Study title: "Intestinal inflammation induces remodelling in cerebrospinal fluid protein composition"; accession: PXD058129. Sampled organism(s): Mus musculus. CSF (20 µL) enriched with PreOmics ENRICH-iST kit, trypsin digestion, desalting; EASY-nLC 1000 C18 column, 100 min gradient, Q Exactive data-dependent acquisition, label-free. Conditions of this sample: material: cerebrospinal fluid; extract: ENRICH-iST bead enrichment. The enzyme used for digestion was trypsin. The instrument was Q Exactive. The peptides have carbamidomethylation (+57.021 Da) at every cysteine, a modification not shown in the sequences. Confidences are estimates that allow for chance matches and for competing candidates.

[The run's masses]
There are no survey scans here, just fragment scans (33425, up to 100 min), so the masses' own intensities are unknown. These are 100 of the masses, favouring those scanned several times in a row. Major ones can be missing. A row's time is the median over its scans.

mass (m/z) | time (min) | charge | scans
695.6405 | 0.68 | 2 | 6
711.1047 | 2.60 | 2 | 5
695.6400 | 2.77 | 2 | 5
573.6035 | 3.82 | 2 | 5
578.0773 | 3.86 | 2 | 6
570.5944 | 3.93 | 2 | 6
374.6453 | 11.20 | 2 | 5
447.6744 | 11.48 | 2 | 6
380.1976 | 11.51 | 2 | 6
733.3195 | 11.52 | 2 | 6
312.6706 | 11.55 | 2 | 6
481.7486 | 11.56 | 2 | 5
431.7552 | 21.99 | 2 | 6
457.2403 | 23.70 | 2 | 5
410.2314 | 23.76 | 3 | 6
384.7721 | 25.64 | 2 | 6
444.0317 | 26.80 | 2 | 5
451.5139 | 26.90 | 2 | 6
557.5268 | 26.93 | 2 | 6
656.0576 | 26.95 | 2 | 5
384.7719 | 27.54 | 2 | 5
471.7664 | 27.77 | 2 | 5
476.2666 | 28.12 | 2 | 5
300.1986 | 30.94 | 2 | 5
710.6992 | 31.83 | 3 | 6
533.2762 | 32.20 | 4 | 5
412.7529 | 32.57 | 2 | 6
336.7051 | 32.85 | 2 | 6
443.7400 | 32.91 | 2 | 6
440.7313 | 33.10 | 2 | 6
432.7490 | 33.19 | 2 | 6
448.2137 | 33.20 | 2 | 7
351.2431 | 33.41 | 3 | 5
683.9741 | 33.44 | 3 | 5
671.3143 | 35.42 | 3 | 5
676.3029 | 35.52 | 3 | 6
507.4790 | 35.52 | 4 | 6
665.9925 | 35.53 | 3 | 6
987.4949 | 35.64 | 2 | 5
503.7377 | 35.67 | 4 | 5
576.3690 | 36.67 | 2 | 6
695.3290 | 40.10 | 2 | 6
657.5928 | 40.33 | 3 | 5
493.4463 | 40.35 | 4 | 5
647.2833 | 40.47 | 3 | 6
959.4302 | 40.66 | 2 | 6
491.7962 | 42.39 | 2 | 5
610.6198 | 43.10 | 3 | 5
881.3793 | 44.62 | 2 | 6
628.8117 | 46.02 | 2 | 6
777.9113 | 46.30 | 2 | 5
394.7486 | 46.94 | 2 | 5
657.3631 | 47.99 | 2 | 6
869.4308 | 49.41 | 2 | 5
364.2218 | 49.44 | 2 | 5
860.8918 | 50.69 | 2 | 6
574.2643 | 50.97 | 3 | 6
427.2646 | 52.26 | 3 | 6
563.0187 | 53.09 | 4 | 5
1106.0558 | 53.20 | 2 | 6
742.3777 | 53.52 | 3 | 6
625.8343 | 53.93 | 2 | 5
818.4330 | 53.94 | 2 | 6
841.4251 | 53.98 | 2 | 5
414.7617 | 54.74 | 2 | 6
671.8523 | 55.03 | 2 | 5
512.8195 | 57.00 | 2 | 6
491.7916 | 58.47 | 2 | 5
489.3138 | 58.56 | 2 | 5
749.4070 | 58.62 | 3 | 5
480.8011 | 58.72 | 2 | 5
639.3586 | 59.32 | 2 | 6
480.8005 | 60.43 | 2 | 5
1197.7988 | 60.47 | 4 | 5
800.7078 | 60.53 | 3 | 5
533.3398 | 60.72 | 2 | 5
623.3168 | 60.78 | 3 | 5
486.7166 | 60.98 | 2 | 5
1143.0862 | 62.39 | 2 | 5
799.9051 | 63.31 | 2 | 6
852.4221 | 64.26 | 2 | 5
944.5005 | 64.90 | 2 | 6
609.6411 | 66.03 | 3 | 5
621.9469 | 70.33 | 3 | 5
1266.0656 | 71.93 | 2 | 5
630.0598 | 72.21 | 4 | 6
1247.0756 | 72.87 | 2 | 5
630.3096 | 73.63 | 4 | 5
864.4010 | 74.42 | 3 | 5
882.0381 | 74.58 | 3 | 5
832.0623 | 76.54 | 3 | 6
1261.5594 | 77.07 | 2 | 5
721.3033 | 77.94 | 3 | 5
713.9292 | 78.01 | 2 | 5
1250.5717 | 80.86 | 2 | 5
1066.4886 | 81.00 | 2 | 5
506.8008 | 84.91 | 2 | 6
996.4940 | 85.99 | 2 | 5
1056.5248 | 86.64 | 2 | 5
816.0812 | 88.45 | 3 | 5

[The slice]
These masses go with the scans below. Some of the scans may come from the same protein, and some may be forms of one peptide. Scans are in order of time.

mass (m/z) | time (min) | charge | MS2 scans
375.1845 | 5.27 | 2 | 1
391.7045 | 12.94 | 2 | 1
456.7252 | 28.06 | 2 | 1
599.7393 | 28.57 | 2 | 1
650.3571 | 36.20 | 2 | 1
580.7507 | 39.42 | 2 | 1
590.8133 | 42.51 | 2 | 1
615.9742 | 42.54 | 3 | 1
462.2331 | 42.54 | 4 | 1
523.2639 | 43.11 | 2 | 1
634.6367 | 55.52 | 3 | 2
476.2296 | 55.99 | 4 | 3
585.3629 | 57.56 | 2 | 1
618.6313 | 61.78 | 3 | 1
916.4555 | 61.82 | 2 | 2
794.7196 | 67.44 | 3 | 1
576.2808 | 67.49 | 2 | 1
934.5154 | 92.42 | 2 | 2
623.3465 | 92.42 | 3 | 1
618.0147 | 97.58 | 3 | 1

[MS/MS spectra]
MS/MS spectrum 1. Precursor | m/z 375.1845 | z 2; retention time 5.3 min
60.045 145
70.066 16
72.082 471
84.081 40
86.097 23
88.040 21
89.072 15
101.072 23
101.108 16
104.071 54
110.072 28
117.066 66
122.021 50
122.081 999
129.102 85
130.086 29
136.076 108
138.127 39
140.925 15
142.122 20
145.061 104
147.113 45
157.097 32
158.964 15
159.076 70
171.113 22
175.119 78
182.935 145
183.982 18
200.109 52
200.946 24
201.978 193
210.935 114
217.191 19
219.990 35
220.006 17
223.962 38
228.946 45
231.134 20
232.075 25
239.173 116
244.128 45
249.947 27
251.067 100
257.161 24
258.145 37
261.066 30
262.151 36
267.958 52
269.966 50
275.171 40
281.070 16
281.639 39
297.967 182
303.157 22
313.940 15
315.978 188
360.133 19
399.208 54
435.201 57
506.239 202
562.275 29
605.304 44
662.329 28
Ranked matches:
1. SGVACQK (confidence 99%)
Ions assigned:
72.082	immonium V
506.239	y4
60.045	a1
145.061	b2
129.102	y1-H2O
117.066	a2
435.201	y3
244.128	b3
147.113	y1
605.304	y5
275.171	y2
84.081	immonium K-NH3
258.145	y2-NH3
130.086	y1-NH3
662.329	y6
257.161	y2-H2O
101.072	immonium Q
303.157	y5 2+
360.133	internal ACQ
101.108	immonium K

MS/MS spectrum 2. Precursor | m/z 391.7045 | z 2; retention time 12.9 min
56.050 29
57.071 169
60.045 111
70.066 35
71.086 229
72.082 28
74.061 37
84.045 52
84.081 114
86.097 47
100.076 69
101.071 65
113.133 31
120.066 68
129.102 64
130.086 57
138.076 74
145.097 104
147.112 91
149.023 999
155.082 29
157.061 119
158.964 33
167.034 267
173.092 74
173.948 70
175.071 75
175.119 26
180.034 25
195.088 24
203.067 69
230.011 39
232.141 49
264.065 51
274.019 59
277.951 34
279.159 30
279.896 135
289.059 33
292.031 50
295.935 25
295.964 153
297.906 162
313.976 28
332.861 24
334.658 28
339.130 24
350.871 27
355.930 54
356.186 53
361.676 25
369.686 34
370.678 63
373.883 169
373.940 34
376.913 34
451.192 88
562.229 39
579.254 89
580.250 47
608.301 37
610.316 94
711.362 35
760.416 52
Ranked matches:
1. ATAEQLK with a sodium ion in place of a proton (+21.982 Da); the site is not settled (confidence 30%)
Ions assigned:
84.081	immonium K-NH3
145.097	a2
610.316	y5
147.112	y1
173.092	b2
101.071	immonium Q
129.102	y1-H2O
130.086	y1-NH3
356.186	y6 2+
84.045	immonium Q-NH3
86.097	immonium L/I
74.061	immonium T
711.362	y6
155.082	b2-H2O

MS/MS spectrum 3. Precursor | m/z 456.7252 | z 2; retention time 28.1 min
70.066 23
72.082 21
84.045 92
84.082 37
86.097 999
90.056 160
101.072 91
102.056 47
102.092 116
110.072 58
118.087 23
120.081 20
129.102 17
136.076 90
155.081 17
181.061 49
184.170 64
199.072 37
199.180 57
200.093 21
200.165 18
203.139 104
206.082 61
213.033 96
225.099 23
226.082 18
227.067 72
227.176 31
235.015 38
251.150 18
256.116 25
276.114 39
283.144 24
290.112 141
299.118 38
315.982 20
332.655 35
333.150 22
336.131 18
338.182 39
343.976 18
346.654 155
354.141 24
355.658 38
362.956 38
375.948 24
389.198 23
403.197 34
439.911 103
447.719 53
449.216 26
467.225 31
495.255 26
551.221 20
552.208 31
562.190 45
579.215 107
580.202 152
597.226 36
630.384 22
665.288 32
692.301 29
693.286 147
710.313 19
Ranked matches: unassigned

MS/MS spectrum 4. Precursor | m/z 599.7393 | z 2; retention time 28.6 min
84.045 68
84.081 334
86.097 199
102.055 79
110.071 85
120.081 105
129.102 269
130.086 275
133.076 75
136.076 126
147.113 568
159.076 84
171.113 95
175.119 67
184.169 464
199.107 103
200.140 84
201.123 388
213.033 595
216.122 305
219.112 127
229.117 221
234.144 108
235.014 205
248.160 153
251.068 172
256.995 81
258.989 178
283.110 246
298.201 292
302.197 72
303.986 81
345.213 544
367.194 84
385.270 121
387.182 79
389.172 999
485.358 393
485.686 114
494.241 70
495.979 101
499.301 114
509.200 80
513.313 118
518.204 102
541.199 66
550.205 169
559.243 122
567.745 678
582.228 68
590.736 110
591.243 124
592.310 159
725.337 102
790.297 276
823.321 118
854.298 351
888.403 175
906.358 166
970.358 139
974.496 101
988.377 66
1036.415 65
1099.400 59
Ranked matches:
1. VEM[Oxidation]SDMSFSK with a sodium ion in place of a proton (+21.982 Da); the site is not settled (confidence 90%)
Ions assigned:
147.113	y1
201.123	a2
84.081	immonium K-NH3
130.086	y1-NH3
129.102	y1-H2O
229.117	b2
550.205	y9 2+
906.358	y8-CH4SO
970.358	y8
591.243	prec-H2O 2+ iso1
823.321	y7
485.686	y8 2+
590.736	prec-H2O 2+
234.144	y2
120.081	immonium F
518.204	y9-CH4SO 2+
102.055	immonium E
84.045	immonium E-H2O
541.199	y9-H2O 2+
1099.400	y9

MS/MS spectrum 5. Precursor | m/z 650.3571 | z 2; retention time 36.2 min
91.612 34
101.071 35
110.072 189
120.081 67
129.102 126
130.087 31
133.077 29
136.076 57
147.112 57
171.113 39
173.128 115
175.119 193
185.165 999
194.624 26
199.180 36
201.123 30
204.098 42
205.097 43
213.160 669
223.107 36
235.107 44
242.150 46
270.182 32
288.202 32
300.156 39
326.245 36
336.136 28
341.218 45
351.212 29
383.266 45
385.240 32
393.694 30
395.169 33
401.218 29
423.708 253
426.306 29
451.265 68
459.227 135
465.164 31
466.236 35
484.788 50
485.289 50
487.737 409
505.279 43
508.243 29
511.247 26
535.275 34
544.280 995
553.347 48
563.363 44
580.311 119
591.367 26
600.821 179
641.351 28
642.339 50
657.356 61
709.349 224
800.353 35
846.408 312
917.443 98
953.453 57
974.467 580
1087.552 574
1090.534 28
Ranked matches:
1. VILGAHEEYIR (confidence 99%)
Ions assigned:
185.165	a2
544.280	y9 2+
213.160	b2
974.467	y8
1087.552	y9
487.737	y8 2+
846.408	y6
423.708	y6 2+
709.349	y5
175.119	y1
110.072	immonium H
600.821	y10 2+
459.227	y7 2+
580.311	y4
917.443	y7
451.265	y3
136.076	immonium Y
242.150	internal LGA
383.266	b4
563.363	a6
171.113	internal LG
326.245	b3
535.275	y9-H2O 2+
395.169	internal GAHE
288.202	y2
641.351	prec-H2O 2+
591.367	b6

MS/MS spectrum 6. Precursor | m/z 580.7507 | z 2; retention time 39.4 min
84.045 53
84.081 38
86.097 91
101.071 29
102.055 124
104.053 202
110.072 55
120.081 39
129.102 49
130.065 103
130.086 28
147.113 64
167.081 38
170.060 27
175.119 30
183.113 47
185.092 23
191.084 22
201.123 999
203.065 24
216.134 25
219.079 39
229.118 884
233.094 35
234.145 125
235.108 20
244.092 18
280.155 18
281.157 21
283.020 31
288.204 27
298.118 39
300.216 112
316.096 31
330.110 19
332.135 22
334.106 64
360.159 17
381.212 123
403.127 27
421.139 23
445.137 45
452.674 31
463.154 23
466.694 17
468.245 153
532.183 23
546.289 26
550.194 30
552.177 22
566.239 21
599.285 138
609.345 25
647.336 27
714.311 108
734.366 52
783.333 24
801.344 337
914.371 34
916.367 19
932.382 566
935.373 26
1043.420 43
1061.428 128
Relative to scan 4, this peptide measures about 37.98 Da lighter. Shared peaks include that scan's b2, y1 and y2. Shifted by that mass, divided by the ion's charge: scan 4's y8 to 932.382, y8 2+ to 466.694, y9 to 1061.428.
Ranked matches:
1. VEMSDMSFSK (confidence 99%)
Ions assigned:
201.123	a2
229.118	b2
932.382	y8
801.344	y7
104.053	immonium M
468.245	y4
599.285	y5
1061.428	y9
234.145	y2
102.055	immonium E
381.212	y3
714.311	y6
334.106	internal MSD
147.113	y1
84.045	immonium E-H2O
129.102	y1-H2O
1043.420	y9-H2O
219.079	internal MS
120.081	immonium F
84.081	immonium K-NH3
914.371	y8-H2O
316.096	internal MSD-H2O
130.086	y1-NH3
216.134	y2-H2O
203.065	internal SD
783.333	y7-H2O
421.139	internal SDMS
191.084	internal MS-CO
235.108	internal SF
466.694	y8 2+
360.159	b3

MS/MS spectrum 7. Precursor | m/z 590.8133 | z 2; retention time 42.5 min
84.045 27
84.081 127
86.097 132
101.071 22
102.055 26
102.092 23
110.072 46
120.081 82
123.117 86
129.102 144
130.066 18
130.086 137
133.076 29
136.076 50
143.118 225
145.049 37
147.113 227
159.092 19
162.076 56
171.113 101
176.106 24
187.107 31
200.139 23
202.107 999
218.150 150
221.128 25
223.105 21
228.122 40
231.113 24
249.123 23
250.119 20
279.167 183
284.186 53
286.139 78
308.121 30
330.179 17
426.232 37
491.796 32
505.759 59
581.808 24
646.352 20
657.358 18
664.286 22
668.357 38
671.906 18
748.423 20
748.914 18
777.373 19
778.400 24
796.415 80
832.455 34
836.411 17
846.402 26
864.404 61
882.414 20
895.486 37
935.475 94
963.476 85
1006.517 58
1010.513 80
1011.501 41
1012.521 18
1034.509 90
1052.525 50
Ranked matches:
1. GLDVQEISVAK + a sodium ion in place of a proton (+21.982 Da) (site open) (confidence 90%)
Ions assigned:
147.113	y1
143.118	a2
218.150	y2
129.102	y1-H2O
130.086	y1-NH3
86.097	immonium L/I
84.081	immonium K-NH3
171.113	b2
935.475	a9
1034.509	b10
963.476	b9
796.415	y7
1010.513	y9
286.139	b3
864.404	b8
505.759	y9 2+
1006.517	a10
668.357	y6
895.486	y8
84.045	immonium Q-NH3
846.402	b8-H2O
581.808	prec-H2O 2+
778.400	y7-H2O
200.139	y2-H2O
664.286	b6
101.071	immonium Q
777.373	b7
836.411	a8

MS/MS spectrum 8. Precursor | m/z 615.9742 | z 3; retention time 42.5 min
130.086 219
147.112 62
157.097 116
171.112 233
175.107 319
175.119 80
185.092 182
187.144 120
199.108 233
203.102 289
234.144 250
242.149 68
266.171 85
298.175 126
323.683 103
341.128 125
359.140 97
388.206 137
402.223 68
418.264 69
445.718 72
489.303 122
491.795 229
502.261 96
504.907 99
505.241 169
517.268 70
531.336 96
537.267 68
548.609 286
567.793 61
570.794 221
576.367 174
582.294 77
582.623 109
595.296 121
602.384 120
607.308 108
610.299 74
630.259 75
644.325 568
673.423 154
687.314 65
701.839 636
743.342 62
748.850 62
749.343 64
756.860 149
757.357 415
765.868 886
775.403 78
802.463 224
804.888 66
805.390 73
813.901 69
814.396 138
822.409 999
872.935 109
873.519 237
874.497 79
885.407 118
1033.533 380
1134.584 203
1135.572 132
Ranked matches:
1. TTLQDFHLDEDRTVR (confidence 99%)
Ions assigned:
822.409	y13 2+
765.868	y12 2+
701.839	y11 2+
644.325	y10 2+
757.357	y12-NH3 2+
175.107	a2
203.102	b2
548.609	y13 3+
570.794	y9 2+
185.092	b2-H2O
756.860	y12-H2O 2+
388.206	y6 2+
298.175	b3-H2O
872.935	y14 2+
323.683	y5 2+
502.261	y8 2+
531.336	y4
266.171	y4 2+
175.119	y1
775.403	y6
582.294	y14 3+
610.299	prec-NH3 3+
445.718	y7 2+
813.901	y13-NH3 2+
242.149	internal LQ

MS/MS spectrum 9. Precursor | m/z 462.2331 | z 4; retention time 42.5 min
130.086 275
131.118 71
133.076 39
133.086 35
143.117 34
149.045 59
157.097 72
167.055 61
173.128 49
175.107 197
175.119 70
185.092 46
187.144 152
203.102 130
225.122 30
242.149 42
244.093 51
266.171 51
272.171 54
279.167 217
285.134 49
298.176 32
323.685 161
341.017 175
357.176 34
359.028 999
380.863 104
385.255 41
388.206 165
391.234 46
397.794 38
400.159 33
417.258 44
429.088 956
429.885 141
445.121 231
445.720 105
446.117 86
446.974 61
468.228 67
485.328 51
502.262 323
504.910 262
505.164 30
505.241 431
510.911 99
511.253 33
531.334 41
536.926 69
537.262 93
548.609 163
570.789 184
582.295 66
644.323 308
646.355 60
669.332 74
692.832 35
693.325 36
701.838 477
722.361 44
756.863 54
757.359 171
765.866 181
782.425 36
Same neutral mass as scan 8, in a different charge state and at about the same time. Recurring here: scan 8's y7 2+, y8 2+, y9 2+, y10 2+, y11 2+, y12 2+, y13 3+ and y14 3+.
Ranked matches:
1. TTLQDFHLDEDRTVR (confidence 99%)
Ions assigned:
701.838	y11 2+
502.262	y8 2+
644.323	y10 2+
175.107	a2
570.789	y9 2+
765.866	y12 2+
757.359	y12-NH3 2+
388.206	y6 2+
548.609	y13 3+
323.685	y5 2+
429.885	y10 3+
203.102	b2
445.720	y7 2+
380.863	y9 3+
510.911	y12 3+
175.119	y1
468.228	y11 3+
582.295	y14 3+
646.355	y5
756.863	y12-H2O 2+
244.093	internal QD
266.171	y4 2+
285.134	internal FH
185.092	b2-H2O
242.149	internal LQ
531.334	y4
693.325	y11-NH3 2+
692.832	y11-H2O 2+
357.176	internal LQD
400.159	internal DFH
298.176	b3-H2O

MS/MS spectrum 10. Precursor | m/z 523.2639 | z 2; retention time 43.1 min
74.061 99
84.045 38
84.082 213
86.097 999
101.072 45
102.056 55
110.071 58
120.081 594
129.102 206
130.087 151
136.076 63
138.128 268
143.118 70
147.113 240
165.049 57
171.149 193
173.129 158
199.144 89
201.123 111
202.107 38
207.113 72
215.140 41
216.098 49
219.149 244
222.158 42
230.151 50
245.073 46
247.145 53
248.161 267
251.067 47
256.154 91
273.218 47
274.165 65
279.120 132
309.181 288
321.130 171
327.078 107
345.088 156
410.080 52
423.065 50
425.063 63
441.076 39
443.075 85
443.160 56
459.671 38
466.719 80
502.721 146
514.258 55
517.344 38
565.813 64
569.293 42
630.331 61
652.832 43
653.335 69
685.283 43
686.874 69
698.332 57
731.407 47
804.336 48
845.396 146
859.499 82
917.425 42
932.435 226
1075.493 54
Ranked matches:
1. LSFEGELTK plus a sodium ion in place of a proton (+21.982 Da), site not determined (confidence 90%)
Ions assigned:
86.097	immonium L/I
120.081	immonium F
248.161	y2
147.113	y1
932.435	y8
84.082	immonium K-NH3
129.102	y1-H2O
173.129	a2
130.087	y1-NH3
845.396	y7
201.123	b2
74.061	immonium T
466.719	y8 2+
698.332	y6
514.258	prec-H2O 2+
102.056	immonium E
230.151	y2-H2O
685.283	b6
569.293	y5
215.140	internal LT
84.045	immonium E-H2O

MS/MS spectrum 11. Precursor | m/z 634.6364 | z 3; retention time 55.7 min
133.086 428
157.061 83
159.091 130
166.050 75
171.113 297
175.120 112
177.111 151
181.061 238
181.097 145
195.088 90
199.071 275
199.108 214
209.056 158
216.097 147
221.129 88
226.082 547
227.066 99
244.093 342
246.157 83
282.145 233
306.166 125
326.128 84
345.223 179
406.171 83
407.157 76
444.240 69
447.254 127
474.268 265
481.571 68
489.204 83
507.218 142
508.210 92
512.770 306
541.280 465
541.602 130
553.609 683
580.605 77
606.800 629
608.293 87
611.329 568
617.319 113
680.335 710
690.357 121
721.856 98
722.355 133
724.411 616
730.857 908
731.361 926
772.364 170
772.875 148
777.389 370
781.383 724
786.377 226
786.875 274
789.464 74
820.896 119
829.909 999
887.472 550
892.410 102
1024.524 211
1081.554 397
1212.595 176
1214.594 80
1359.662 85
Ranked matches:
1. ENPTTFMGHYLHEVAR (confidence 99%)
Ions assigned:
829.909	y14 2+
731.361	y12 2+ iso1
730.857	y12 2+
781.383	y13 2+
680.335	y11 2+
553.609	y14 3+
606.800	y10 2+
724.411	y6
611.329	y5
887.472	y7
226.082	b2-H2O
541.280	y9 2+
1081.554	y9
244.093	b2
512.770	y8 2+
171.113	internal VA
474.268	y4
199.108	internal PT
1024.524	y8
345.223	y3
1212.595	y10
772.875	y13-NH3 2+
216.097	a2
181.097	internal PT-H2O
722.355	y12-H2O 2+ iso1
306.166	y5 2+
820.896	y14-H2O 2+
175.120	y1
227.066	b2-NH3
721.856	y12-H2O 2+
195.088	internal GH
1359.662	y11
326.128	internal MGH
246.157	y2
444.240	y7 2+

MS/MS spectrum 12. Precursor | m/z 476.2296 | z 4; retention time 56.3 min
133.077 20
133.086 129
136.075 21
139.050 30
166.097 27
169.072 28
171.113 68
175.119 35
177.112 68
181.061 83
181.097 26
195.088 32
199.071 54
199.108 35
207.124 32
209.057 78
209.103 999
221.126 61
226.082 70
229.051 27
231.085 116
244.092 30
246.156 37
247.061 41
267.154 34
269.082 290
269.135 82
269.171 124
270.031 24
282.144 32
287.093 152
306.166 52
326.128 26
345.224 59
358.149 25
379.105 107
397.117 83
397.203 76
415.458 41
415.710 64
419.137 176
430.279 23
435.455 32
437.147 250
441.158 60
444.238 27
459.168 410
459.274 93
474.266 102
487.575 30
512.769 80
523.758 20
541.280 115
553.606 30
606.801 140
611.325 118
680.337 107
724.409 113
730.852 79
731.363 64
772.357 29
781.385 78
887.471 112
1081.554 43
The same neutral mass as scan 11, at another charge. The peaks in common include that scan's y8 2+, y9, y9 2+, y10 2+, y11 2+, y12 2+, y13 2+ and y14 3+.
Ranked matches:
1. ENPTTFMGHYLHEVAR (confidence 99%)
Ions assigned:
606.801	y10 2+
611.325	y5
541.280	y9 2+
724.409	y6
887.471	y7
680.337	y11 2+
474.266	y4
512.769	y8 2+
730.852	y12 2+
781.385	y13 2+
226.082	b2-H2O
415.710	y14 4+ iso1
345.224	y3
306.166	y5 2+
1081.554	y9
415.458	y14 4+
246.156	y2
175.119	y1
244.092	b2
553.606	y14 3+
487.575	y12 3+
444.238	y7 2+
326.128	internal MGH
358.149	internal GHY
136.075	immonium Y

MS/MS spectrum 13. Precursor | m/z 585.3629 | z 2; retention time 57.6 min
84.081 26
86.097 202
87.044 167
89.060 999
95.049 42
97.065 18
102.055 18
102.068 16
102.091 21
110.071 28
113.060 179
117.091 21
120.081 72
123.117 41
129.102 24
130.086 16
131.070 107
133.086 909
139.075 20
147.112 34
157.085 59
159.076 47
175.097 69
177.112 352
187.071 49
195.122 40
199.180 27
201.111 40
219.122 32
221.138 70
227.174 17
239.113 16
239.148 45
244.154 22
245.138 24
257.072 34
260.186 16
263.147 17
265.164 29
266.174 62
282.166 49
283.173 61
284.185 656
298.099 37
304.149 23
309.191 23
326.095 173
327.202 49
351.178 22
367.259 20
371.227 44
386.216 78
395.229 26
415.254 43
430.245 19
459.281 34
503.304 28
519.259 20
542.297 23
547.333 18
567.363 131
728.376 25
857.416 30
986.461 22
Ranked matches: unknown

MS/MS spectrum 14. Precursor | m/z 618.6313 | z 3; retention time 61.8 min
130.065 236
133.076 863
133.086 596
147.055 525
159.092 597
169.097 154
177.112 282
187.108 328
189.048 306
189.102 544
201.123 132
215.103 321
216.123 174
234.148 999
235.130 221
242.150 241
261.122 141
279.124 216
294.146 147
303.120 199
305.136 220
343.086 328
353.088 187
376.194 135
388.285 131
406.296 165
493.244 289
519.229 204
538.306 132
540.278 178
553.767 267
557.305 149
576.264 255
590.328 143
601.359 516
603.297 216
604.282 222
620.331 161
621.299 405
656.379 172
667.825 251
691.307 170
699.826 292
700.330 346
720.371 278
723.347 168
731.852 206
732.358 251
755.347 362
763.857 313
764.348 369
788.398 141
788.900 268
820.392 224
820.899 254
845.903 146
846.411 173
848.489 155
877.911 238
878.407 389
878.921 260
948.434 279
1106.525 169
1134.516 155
Ranked matches:
1. VDLQEINNWVQAQM[Oxidation]K plus a sodium ion in place of a proton (+21.982 Da), site not determined (confidence 90%)
Ions assigned:
159.092	immonium W
621.299	y5
878.407	y14 2+ iso1
755.347	y12-NH3 2+
700.330	y11 2+ iso1
187.108	a2
215.103	b2
763.857	y12 2+
699.826	y11 2+
493.244	y4
948.434	b8
720.371	y6
788.900	y13-CH4SO 2+ iso1
820.899	y13 2+ iso1
732.358	y12-CH4SO 2+ iso1
667.825	y11-CH4SO 2+
877.911	y14 2+
820.392	y13 2+
604.282	y5-NH3
731.852	y12-CH4SO 2+
691.307	y11-NH3 2+
1106.525	a9
1134.516	b9
557.305	y5-CH4SO
294.146	y2
788.398	y13-CH4SO 2+

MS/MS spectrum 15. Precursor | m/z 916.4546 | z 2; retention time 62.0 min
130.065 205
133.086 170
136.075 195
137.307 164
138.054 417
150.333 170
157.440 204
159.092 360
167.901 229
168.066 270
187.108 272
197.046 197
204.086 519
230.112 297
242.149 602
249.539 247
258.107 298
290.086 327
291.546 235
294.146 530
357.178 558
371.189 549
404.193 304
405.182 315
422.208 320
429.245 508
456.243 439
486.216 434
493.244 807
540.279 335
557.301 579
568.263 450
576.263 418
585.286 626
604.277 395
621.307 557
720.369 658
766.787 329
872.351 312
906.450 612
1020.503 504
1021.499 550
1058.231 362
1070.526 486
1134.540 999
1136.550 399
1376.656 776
Relative to scan 14, this peptide measures about 21.98 Da lighter. The peaks in common include scan 14's y2, y4, y5 and y6.
Ranked matches:
1. VDLQEINNWVQAQM[Oxidation]K (confidence 99%)
Ions assigned:
1134.540	y9
493.244	y4
1376.656	y11
720.369	y6
585.286	b5
906.450	y7
242.149	internal LQ
557.301	y5-CH4SO
357.178	internal DLQ
621.307	y5
1021.499	y8 iso1
294.146	y2
429.245	y4-CH4SO
1020.503	y8
568.263	b5-NH3
456.243	b4
486.216	internal DLQE
604.277	y5-NH3
159.092	immonium W
422.208	y3
405.182	y3-NH3
258.107	internal QE
230.112	internal QE-CO
187.108	a2

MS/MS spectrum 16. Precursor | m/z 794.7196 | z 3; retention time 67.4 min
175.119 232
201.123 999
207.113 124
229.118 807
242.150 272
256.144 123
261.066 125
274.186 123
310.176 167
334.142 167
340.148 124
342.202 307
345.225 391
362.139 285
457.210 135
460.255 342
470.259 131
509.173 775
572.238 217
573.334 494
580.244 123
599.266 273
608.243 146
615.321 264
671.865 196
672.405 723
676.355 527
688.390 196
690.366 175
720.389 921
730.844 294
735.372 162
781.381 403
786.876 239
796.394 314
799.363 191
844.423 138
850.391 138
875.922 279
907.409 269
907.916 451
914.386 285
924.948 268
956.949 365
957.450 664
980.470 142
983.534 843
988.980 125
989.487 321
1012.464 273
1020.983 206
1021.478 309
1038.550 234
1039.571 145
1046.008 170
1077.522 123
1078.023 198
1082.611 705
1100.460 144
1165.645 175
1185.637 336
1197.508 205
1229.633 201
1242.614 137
Ranked matches:
1. DLLQVSRPEFPWDNIDM[Oxidation]YK (confidence 99%)
Ions assigned:
201.123	a2
229.118	b2
957.450	y15 2+ iso1
907.916	y14 2+ iso1
956.949	y15 2+
1185.637	b10
1021.478	y16 2+ iso1
342.202	b3
914.386	y7
1012.464	y16-NH3 2+
599.266	y9 2+
907.409	y14 2+
924.948	y15-CH4SO 2+
1038.550	b9
572.238	y4
1020.983	y16 2+
1197.508	y9
1078.023	y17 2+ iso1
799.363	y6
310.176	y2
1100.460	y8
850.391	y7-CH4SO
457.210	y3
470.259	b4
988.980	y16-CH4SO 2+
1077.522	y17 2+

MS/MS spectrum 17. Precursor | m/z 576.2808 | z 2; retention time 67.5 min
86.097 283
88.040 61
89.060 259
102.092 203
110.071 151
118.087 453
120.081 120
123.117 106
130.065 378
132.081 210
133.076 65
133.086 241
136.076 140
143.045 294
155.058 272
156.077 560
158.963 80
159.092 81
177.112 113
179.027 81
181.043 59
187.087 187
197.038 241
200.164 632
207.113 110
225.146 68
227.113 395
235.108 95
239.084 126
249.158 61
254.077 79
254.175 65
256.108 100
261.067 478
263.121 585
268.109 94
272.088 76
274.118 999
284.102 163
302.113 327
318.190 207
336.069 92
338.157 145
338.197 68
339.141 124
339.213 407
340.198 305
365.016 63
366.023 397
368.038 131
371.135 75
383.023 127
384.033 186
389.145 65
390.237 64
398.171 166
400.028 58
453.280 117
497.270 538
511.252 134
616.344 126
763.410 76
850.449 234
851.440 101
Ranked matches:
1. DWSFYILAH (confidence 99%)
Ions assigned:
274.118	a2
156.077	y1
227.113	y2
302.113	b2
340.198	y3
86.097	immonium L/I
850.449	y7
398.171	internal SFY
284.102	b2-H2O
110.071	immonium H
136.076	immonium Y
511.252	internal SFYI
616.344	y5
120.081	immonium F
453.280	y4
159.092	immonium W
763.410	y6
371.135	b3-H2O
389.145	b3
390.237	internal YIL
88.040	a1

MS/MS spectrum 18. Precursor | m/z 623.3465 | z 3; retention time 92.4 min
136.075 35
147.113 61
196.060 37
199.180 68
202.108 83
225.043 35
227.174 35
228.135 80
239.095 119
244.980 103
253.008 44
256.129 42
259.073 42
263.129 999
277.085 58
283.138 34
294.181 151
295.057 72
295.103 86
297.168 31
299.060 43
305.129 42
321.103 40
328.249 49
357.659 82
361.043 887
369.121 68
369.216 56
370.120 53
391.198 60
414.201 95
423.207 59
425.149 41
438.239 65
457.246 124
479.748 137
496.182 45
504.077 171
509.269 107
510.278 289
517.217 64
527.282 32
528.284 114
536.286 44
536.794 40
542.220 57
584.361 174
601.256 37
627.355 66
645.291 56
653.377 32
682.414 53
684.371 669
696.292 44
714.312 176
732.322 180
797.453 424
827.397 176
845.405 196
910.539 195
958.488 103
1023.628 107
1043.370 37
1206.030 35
Ranked matches:
1. EM[Oxidation]PSALSILLLGVAYFK (confidence 99%)
Ions assigned:
684.371	y6
797.453	y7
845.405	b8
910.539	y8
732.322	b7
714.312	b7-H2O
827.397	b8-H2O
294.181	y2
457.246	y3
528.284	y4
1023.628	y9
958.488	b9
228.135	internal GVA
627.355	y5
147.113	y1
391.198	internal GVAY
277.085	b2
645.291	b6
259.073	b2-H2O
256.129	y4-NH3 2+
136.075	immonium Y

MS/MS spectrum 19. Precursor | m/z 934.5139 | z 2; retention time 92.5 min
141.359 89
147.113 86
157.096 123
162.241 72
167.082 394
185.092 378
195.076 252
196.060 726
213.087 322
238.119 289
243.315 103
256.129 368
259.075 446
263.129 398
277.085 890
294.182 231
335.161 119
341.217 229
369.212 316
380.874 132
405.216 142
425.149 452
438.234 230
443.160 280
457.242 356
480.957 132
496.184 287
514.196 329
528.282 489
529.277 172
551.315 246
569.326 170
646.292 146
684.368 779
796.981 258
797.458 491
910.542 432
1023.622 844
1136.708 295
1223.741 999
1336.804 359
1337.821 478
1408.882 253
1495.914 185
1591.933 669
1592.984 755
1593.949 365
The same neutral mass as scan 18, in a different charge state and at about the same time. Recurring here: scan 18's y1, y2, y3, y4, y6, y7, y8 and y9.
Ranked matches:
1. EM[Oxidation]PSALSILLLGVAYFK (confidence 99%)
Ions assigned:
1223.741	y11
277.085	b2
1023.622	y9
684.368	y6
1591.933	y15
797.458	y7
528.282	y4
259.075	b2-H2O
910.542	y8
167.082	internal PS-H2O
185.092	internal PS
256.129	internal PSA
457.242	y3
514.196	b5-H2O
213.087	b2-CH4SO
369.212	internal PSAL
1136.708	y10
238.119	internal PSA-H2O
443.160	b4-H2O
294.182	y2
341.217	internal LGVA
569.326	internal PSALSI
157.096	internal GV
147.113	y1

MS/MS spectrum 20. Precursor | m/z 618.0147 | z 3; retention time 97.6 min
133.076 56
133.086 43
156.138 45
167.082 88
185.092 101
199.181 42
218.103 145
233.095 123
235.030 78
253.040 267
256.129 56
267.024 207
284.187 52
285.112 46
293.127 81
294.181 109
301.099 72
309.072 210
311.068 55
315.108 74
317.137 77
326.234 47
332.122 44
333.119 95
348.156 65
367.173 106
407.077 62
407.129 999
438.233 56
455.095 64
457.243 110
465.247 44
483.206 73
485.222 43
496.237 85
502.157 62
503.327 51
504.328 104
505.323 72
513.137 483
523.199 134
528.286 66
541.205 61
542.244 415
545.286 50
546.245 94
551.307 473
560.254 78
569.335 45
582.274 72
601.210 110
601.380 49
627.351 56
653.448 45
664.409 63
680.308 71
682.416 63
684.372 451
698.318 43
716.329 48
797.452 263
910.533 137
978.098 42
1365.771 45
Against scan 19, the neutral mass is about 15.99 Da lighter. The peaks in common include scan 19's y2, y3, y4, y6, y7 and y8.
Ranked matches:
1. EMPSALSILLLGVAYFK (confidence 99%)
Ions assigned:
684.372	y6
797.452	y7
910.533	y8
233.095	a2
457.243	y3
294.181	y2
528.286	y4
256.129	y4-NH3 2+
627.351	y5
716.329	b7
698.318	b7-H2O

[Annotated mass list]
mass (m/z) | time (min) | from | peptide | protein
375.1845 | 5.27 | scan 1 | SGVACQK | Plg
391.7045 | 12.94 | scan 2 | ATAEQLK and a sodium ion in place of a proton (+21.982 Da), position not fixed by the fragments (only a guess) | Alb, if the peptide is right
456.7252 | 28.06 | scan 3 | no label | -
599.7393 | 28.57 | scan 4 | VEM[Oxidation]SDMSFSK + a sodium ion in place of a proton (+21.982 Da) (site open) | B2m
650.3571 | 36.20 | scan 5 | VILGAHEEYIR | Plg
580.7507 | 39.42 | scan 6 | VEMSDMSFSK | B2m
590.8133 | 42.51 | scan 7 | GLDVQEISVAK plus a sodium ion in place of a proton (+21.982 Da), site not determined | Plg
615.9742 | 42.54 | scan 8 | TTLQDFHLDEDRTVR | Serpinf1
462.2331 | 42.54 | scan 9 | TTLQDFHLDEDRTVR | Serpinf1
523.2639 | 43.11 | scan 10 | LSFEGELTK with a sodium ion in place of a proton (+21.982 Da) (unlocalised) | Serpinf1
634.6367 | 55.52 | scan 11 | ENPTTFMGHYLHEVAR | Alb
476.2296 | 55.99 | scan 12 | ENPTTFMGHYLHEVAR | Alb
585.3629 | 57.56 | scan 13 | no label | -
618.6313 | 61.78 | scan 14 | VDLQEINNWVQAQM[Oxidation]K and a sodium ion in place of a proton (+21.982 Da), position not fixed by the fragments | Serpinf1
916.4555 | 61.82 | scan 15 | VDLQEINNWVQAQM[Oxidation]K | Serpinf1
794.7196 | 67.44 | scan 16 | DLLQVSRPEFPWDNIDM[Oxidation]YK | Penk
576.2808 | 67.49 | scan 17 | DWSFYILAH | B2m
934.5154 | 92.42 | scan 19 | EM[Oxidation]PSALSILLLGVAYFK | Serpinf1
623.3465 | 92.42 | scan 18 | EM[Oxidation]PSALSILLLGVAYFK | Serpinf1
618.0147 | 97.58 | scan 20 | EMPSALSILLLGVAYFK | Serpinf1

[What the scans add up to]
- Scans 1, 5 and 7: 3 peptides of Plasminogen (Plg, P20918). These scans cover residues 120-126 and 637-658 of its 812 residues.
- Scans 4, 6 and 17: 2 peptides of Beta-2-microglobulin (B2m, P01887). These scans cover residues 69-87 of its 119 residues.
- Scans 8, 9, 10, 14, 15, 18, 19 and 20: 4 peptides of Pigment epithelium-derived factor (Serpinf1, P97298). These scans cover residues 174-188, 197-213, 225-239 and 318-326 of its 417 residues.